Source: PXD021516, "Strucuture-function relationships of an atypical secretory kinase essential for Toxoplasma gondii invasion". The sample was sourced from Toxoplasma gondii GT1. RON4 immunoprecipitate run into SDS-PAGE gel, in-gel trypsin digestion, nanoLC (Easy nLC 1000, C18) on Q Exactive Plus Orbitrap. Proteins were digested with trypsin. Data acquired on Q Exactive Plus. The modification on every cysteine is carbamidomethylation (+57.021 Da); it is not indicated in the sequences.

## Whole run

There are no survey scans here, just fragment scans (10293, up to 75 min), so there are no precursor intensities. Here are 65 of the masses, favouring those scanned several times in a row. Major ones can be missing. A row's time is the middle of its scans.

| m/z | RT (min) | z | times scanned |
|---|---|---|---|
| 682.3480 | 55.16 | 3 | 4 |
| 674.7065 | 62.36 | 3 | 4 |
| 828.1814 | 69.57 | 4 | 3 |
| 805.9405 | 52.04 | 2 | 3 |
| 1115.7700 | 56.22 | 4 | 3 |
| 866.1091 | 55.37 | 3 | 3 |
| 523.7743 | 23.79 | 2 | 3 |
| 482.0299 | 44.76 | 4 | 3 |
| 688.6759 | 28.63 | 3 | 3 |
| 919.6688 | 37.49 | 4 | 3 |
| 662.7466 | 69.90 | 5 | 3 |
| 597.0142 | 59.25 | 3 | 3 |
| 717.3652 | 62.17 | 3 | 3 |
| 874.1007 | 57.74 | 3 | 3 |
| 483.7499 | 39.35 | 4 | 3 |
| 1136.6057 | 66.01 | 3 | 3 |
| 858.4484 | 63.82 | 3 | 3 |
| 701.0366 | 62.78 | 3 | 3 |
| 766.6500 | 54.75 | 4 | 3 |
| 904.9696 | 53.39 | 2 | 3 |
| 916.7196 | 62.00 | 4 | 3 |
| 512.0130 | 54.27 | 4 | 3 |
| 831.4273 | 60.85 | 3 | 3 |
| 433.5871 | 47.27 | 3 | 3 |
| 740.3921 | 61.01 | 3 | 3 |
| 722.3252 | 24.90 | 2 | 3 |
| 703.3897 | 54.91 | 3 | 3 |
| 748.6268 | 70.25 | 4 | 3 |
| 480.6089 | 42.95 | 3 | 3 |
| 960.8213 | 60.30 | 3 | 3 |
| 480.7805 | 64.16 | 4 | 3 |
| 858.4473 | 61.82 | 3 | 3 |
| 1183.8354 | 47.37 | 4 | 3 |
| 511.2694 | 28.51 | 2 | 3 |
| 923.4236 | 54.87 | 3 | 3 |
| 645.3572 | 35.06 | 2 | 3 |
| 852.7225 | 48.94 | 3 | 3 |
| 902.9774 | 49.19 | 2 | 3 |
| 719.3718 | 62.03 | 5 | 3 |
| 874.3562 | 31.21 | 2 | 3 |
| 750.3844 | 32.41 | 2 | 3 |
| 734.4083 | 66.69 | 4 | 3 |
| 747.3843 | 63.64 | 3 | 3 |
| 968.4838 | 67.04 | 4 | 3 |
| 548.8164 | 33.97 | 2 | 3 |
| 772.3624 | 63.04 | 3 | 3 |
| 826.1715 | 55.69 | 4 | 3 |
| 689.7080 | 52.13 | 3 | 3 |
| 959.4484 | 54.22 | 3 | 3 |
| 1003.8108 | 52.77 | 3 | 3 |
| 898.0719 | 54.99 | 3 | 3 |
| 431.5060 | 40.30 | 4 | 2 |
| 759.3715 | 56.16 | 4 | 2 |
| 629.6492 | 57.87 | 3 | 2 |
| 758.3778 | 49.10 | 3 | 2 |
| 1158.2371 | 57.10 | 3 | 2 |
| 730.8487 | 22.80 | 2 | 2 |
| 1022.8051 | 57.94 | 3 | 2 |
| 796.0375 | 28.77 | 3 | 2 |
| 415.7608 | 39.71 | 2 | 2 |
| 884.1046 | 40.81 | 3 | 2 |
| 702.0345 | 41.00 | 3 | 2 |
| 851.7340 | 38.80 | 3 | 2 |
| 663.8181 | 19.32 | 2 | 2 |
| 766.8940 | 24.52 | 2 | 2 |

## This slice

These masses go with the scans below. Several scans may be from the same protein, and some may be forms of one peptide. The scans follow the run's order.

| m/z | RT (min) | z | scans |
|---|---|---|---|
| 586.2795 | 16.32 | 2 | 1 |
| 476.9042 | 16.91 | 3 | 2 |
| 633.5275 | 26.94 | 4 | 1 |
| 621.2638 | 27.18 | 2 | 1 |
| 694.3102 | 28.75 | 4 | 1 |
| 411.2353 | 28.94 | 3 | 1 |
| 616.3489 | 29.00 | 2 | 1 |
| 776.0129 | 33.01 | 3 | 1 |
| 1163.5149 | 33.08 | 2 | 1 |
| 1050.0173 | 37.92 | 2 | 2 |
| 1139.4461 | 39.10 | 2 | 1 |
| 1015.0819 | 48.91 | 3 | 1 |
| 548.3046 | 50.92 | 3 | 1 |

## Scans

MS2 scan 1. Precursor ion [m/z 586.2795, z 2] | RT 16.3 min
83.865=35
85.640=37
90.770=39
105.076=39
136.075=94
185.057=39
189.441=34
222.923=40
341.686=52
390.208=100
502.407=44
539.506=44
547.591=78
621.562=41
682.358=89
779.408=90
Marked peaks:
682.358,y_7
341.686,y_7++
779.408,y_8
390.208,y_8++
136.075,imm Y
Hits: {"YNDPPPQGAGR": 0.60}

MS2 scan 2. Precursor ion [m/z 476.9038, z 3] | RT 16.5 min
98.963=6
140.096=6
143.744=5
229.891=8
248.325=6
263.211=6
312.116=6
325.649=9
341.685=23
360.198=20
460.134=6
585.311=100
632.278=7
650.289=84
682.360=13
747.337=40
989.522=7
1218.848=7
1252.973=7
Marked peaks:
360.198,y_4
585.311,y_6
682.360,y_7
341.685,y_7++
650.289,b_5
325.649,b_5++
747.337,b_6
632.278,b_5-H2O
Hits: {"TRYNDPPPQGAGR": 0.90}

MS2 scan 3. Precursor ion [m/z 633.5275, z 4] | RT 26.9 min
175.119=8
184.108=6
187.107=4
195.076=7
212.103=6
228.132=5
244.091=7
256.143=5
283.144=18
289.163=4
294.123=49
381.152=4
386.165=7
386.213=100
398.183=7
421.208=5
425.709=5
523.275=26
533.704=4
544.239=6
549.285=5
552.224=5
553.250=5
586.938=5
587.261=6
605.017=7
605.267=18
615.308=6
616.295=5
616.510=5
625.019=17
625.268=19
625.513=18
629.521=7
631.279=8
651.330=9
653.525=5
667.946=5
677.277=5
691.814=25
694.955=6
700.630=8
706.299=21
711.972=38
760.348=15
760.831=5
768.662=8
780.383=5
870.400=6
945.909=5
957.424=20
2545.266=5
Marked peaks:
175.119,y_1
289.163,y_3
386.213,y_4
523.275,y_5
651.330,y_6
691.814,y_13++
760.348,y_14++
945.909,y_17++
711.972,y_19+++
605.017,y_21++++
212.103,b_2
398.183,b_3
195.076,b_2-NH3
381.152,b_3-NH3
184.108,a_2
228.132,int GGL
244.091,int NE
386.165,int EQQ
605.267,y_21++++ isotope
Hits: {"NPWNEDQQHGGLSCEQQHPGGR": 0.90}

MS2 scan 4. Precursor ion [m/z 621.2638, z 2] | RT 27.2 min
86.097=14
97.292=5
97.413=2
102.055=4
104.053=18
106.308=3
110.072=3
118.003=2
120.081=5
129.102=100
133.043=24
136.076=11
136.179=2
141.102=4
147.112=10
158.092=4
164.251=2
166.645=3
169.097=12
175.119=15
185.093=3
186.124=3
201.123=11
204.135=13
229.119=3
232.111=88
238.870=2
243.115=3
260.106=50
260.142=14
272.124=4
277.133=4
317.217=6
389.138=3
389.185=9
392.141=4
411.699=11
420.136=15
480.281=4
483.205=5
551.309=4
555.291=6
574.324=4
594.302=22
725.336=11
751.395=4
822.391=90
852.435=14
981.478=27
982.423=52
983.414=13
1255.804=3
Marked peaks:
175.119,y_1
594.302,y_5
725.336,y_6
822.391,y_7
411.699,y_7++
982.423,y_8
260.106,b_2
420.136,b_3
158.092,y_1-NH3
483.205,y_8-NH3++
133.043,a_1
232.111,a_2
392.141,a_3
104.053,imm M
136.076,imm Y
Hits: {"CVCPMGYQAR": 0.99}

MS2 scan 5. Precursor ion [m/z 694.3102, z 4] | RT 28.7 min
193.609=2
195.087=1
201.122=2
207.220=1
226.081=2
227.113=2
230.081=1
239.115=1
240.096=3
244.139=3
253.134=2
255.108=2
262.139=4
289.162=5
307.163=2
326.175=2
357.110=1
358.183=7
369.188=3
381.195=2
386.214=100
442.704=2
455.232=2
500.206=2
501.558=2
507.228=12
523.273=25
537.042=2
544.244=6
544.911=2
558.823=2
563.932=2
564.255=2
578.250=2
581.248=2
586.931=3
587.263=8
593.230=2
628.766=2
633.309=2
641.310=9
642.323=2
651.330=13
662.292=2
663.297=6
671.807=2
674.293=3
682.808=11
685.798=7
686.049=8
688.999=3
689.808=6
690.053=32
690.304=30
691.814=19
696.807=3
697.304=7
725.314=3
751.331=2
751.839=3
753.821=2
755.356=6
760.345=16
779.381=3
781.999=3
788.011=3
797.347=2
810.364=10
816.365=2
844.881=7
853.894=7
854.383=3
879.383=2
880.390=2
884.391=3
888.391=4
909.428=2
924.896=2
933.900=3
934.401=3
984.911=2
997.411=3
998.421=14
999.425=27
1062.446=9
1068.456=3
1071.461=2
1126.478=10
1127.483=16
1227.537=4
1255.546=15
Compared with scan 3, this peptide measures about 243.13 Da heavier. The peaks in common include that scan's y_3, y_4, y_5, y_6, y_13++ and y_14++. Moved by the same mass: scan 3's b_2 to 455.232 (b_4 here), b_3 to 641.310 (b_5 here).
Marked peaks:
289.162,y_3
386.214,y_4
193.609,y_4++
523.273,y_5
262.139,y_5++
651.330,y_6
326.175,y_6++
779.381,y_7
1068.456,y_9
578.250,y_10++
663.297,y_12++
691.814,y_13++
760.345,y_14++
507.228,y_14+++
888.391,y_16++
244.139,b_2
358.183,b_3
455.232,b_4
641.310,b_5
755.356,b_6
884.391,b_7
442.704,b_7++
999.425,b_8
1127.483,b_9
564.255,b_9++
1255.546,b_10
696.807,b_11++
725.314,b_12++
753.821,b_13++
810.364,b_14++
853.894,b_15++
933.900,b_16++
998.421,b_17++
1062.446,b_18++
1126.478,b_19++
751.331,b_19+++
369.188,y_4-NH3
682.808,y_13-H2O++
751.839,y_14-NH3++
879.383,y_16-H2O++
227.113,b_2-NH3
844.881,b_15-H2O++
924.896,b_16-H2O++
689.808,p-H2O++++
690.053,p-NH3++++
195.087,int HG
201.122,int LS
690.304,p-NH3++++ isotope
934.401,b_16++ isotope
Hits: {"SRNPWNEDQQHGGLSCEQQHPGGR": 0.99}

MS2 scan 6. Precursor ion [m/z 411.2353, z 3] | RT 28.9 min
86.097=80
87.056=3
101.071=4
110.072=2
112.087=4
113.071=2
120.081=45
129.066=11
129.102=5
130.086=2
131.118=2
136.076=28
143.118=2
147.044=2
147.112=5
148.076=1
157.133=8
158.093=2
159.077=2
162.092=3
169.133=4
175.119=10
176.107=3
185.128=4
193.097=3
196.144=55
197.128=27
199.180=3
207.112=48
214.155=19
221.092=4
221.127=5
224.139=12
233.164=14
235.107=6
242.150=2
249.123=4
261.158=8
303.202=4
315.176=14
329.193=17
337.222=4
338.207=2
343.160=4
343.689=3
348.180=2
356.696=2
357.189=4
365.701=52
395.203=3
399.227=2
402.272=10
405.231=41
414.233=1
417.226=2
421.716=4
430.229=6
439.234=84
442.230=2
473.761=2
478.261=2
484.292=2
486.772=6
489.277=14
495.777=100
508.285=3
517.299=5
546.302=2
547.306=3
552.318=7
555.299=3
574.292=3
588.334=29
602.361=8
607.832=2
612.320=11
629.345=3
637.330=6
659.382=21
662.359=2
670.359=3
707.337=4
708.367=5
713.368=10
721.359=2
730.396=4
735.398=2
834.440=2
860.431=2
Marked peaks:
175.119,y_1
329.193,y_3
629.345,y_6
315.176,y_6++
730.396,y_7
365.701,y_7++
439.234,y_8++
495.777,y_9++
552.318,y_10++
242.150,b_2
158.093,y_1-NH3
555.299,y_5-NH3
612.320,y_6-NH3
713.368,y_7-NH3
356.696,y_7-H2O++
357.189,y_7-NH3++
860.431,y_8-NH3
430.229,y_8-H2O++
486.772,y_9-H2O++
224.139,b_2-H2O
337.222,b_3-H2O
338.207,b_3-NH3
484.292,b_4-H2O
101.071,a_1
214.155,a_2
405.231,p-H2O+++
159.077,int TG
221.127,int FT-CO
233.164,int LF-CO
249.123,int FT
261.158,int LF
86.097,imm L/I
112.087,imm R-NH3
120.081,imm F
Hits: {"QILFTGSRPGR": 0.99}

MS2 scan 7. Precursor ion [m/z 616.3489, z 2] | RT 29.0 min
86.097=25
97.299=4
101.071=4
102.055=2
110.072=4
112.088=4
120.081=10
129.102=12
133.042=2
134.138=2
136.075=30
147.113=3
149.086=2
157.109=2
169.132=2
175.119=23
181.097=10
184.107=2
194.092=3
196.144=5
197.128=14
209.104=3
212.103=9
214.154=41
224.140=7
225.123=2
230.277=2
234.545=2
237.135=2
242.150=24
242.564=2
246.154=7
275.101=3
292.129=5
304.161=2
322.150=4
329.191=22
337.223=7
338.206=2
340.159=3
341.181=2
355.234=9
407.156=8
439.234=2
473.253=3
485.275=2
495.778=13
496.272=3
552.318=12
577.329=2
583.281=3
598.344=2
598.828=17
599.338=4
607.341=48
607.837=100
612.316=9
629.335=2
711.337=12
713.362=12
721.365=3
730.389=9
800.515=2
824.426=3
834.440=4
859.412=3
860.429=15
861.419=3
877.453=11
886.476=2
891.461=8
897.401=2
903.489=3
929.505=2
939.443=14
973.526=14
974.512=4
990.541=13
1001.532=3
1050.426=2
The same neutral mass as scan 6, in a different charge state and at about the same time. The peaks in common include that scan's b_2, y_1, y_3, y_7, y_8++, y_9++ and y_10++.
Marked peaks:
175.119,y_1
329.191,y_3
730.389,y_7
877.453,y_8
439.234,y_8++
990.541,y_9
495.778,y_9++
552.318,y_10++
242.150,b_2
355.234,b_3
903.489,b_8
157.109,y_1-H2O
612.316,y_6-NH3
713.362,y_7-NH3
860.429,y_8-NH3
973.526,y_9-NH3
224.140,b_2-H2O
225.123,b_2-NH3
337.223,b_3-H2O
338.206,b_3-NH3
485.275,b_4-NH3
886.476,b_8-NH3
101.071,a_1
214.154,a_2
607.341,p-H2O++
607.837,p-NH3++
86.097,imm L/I
112.088,imm R-NH3
120.081,imm F
Hits: {"QILFTGSRPGR": 0.99}

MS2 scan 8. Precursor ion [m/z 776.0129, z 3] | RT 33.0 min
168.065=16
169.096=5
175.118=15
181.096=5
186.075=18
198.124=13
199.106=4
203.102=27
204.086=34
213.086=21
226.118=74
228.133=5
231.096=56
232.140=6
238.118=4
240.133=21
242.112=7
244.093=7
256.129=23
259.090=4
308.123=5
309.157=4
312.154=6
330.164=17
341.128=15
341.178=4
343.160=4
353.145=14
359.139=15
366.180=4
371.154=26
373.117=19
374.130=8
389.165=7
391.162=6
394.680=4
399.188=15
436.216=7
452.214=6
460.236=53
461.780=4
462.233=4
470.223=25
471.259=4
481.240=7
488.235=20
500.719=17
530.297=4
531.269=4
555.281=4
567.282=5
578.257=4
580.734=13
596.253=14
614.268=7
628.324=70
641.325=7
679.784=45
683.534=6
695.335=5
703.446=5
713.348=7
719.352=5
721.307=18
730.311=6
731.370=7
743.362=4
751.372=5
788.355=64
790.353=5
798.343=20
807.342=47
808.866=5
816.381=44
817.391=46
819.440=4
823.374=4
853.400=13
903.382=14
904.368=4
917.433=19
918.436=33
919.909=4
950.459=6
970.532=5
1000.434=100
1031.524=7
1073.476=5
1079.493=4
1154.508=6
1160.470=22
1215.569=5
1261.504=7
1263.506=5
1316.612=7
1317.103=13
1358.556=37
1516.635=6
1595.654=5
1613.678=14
Marked peaks:
175.118,y_1
232.140,y_2
460.236,y_4
531.269,y_5
628.324,y_6
788.355,y_7
394.680,y_7++
903.382,y_8
1000.434,y_9
500.719,y_9++
1160.470,y_10
580.734,y_10++
1261.504,y_11
1358.556,y_12
679.784,y_12++
730.311,y_13++
1516.635,y_14
1613.678,y_15
807.342,y_15++
919.909,y_17++
231.096,b_2
330.164,b_3
488.235,b_5
713.348,b_7
721.307,y_13-H2O++
1595.654,y_15-H2O
798.343,y_15-H2O++
213.086,b_2-H2O
312.154,b_3-H2O
399.188,b_4-H2O
470.223,b_5-H2O
567.282,b_6-H2O
695.335,b_7-H2O
950.459,b_10-H2O
203.102,a_2
169.096,int AP
181.096,int TP-H2O
198.124,int PQ-CO
199.106,int TP
226.118,int PQ
238.118,int SAP-H2O
256.129,int SAP
341.128,int PTC-H2O
359.139,int PTC
373.117,int CPD
481.240,int PQPGT
Hits: {"TEVSAPQPGTPTCPDCPAPMGR": 0.99}

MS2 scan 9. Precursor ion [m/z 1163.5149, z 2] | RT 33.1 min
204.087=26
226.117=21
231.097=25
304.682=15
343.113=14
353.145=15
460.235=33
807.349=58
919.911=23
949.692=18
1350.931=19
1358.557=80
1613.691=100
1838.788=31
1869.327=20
Same neutral mass as scan 8, at another charge and at about the same time. Recurring here: that scan's b_2, y_4, y_12, y_15, y_15++ and y_17++.
Marked peaks:
460.235,y_4
1358.557,y_12
1613.691,y_15
807.349,y_15++
1838.788,y_17
919.911,y_17++
231.097,b_2
226.117,int PQ
Hits: {"TEVSAPQPGTPTCPDCPAPMGR": 0.60}

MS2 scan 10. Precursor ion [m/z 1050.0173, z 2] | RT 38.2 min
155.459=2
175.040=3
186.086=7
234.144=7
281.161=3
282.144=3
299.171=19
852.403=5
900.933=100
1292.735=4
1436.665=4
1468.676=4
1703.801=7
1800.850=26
Marked peaks:
234.144,y_2
1703.801,y_17
852.403,y_17++
1800.850,y_18
900.933,y_18++
186.086,b_2
299.171,b_3
281.161,b_3-H2O
282.144,b_3-NH3
Hits: {"NALPPGLGSQNGESDESLVSK": 0.90}

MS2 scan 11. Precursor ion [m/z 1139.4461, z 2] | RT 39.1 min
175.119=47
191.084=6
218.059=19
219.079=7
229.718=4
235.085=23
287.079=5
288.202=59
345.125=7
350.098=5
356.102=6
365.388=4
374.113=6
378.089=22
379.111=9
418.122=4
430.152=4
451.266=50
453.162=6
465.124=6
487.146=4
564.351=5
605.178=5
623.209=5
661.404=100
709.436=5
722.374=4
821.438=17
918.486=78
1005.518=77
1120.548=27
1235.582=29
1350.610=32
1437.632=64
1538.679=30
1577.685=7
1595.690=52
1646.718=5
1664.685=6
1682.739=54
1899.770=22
Marked peaks:
175.119,y_1
288.202,y_2
451.266,y_3
564.351,y_4
661.404,y_5
821.438,y_6
918.486,y_7
1005.518,y_8
1120.548,y_9
1235.582,y_10
1350.610,y_11
1437.632,y_12
1538.679,y_13
1595.690,y_14
1682.739,y_15
1899.770,y_17
219.079,b_2
379.111,b_3
1577.685,y_14-H2O
418.122,b_4-H2O
191.084,a_2
218.059,int CG
345.125,int SPC
378.089,int CGC
465.124,int CGCS
Hits: {"SMCGCSGTSDDDSPCPLYLR": 0.99}

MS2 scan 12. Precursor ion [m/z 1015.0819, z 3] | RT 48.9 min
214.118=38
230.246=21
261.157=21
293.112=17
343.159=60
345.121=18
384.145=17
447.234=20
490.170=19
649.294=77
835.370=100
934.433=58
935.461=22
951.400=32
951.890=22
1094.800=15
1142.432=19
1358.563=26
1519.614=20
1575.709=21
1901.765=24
Marked peaks:
261.157,y_2
447.234,y_3
649.294,y_5
835.370,y_6
934.433,y_7
1358.563,y_10
1901.765,y_16
951.400,y_16++
214.118,b_2
343.159,b_3
1142.432,b_9
293.112,int EY
345.121,int PCS
Hits: {"NVEYEPCSYPACGASCTYVWSDWNK": 0.90}

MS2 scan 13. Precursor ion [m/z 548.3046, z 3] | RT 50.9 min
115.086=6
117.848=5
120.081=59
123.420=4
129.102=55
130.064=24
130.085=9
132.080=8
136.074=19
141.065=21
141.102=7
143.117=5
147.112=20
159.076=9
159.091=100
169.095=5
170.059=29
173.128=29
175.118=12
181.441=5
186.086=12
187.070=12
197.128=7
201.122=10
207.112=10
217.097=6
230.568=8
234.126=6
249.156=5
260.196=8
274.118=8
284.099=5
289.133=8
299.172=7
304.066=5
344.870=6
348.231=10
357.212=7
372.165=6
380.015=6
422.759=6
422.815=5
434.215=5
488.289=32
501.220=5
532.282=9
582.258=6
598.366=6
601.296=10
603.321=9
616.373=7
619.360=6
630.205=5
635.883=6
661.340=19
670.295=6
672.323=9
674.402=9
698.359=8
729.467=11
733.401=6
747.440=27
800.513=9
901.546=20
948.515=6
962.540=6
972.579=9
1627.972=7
Marked peaks:
147.112,y_1
260.196,y_2
488.289,y_4
729.467,y_6
800.513,y_7
901.546,y_8
972.579,y_9
635.883,y_12++
187.070,b_2
129.102,y_1-H2O
130.085,y_1-NH3
598.366,y_11-H2O++
159.076,a_2
299.172,int GQL
357.212,int LATA
372.165,int WGQ
159.091,imm W
Hits: {"ADWGQLATAIKPMLK": 0.99}

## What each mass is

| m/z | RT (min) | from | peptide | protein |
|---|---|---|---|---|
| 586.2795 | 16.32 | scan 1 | YNDPPPQGAGR (uncertain) | Microneme protein MIC2 (A0A125YK19), if the peptide is right |
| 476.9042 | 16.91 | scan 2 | TRYNDPPPQGAGR | Microneme protein MIC2 (A0A125YK19) |
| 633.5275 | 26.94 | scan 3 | NPWNEDQQHGGLSCEQQHPGGR | Microneme protein MIC2 (A0A125YK19) |
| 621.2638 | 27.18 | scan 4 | CVCPMGYQAR | Microneme protein MIC2 (A0A125YK19) |
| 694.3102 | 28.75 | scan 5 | SRNPWNEDQQHGGLSCEQQHPGGR | Microneme protein MIC2 (A0A125YK19) |
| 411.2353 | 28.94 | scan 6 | QILFTGSRPGR | Microneme protein MIC2 (A0A125YK19) |
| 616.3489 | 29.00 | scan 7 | QILFTGSRPGR | Microneme protein MIC2 (A0A125YK19) |
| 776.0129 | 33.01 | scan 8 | TEVSAPQPGTPTCPDCPAPMGR | Microneme protein MIC2 (A0A125YK19) |
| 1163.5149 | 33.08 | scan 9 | TEVSAPQPGTPTCPDCPAPMGR (uncertain) | Microneme protein MIC2 (A0A125YK19), if the peptide is right |
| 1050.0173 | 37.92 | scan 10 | NALPPGLGSQNGESDESLVSK | Microneme protein MIC2 (A0A125YK19) |
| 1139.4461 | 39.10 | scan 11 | SMCGCSGTSDDDSPCPLYLR | Microneme protein MIC2 (A0A125YK19) |
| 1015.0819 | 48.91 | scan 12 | NVEYEPCSYPACGASCTYVWSDWNK | Microneme protein MIC2 (A0A125YK19) |
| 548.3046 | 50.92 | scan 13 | ADWGQLATAIKPMLK | Microneme protein MIC2 (A0A125YK19) |

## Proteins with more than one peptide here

- Scans 2, 3, 4, 5, 6, 7, 8, 10, 11, 12 and 13: 10 peptides of Microneme protein MIC2 (TGGT1_201780, A0A125YK19). These scans cover residues 166-176, 227-261, 296-317, 365-377, 429-449, 494-517 and 585-619 of its 769 residues. Scans 1 and 9 may belong here too.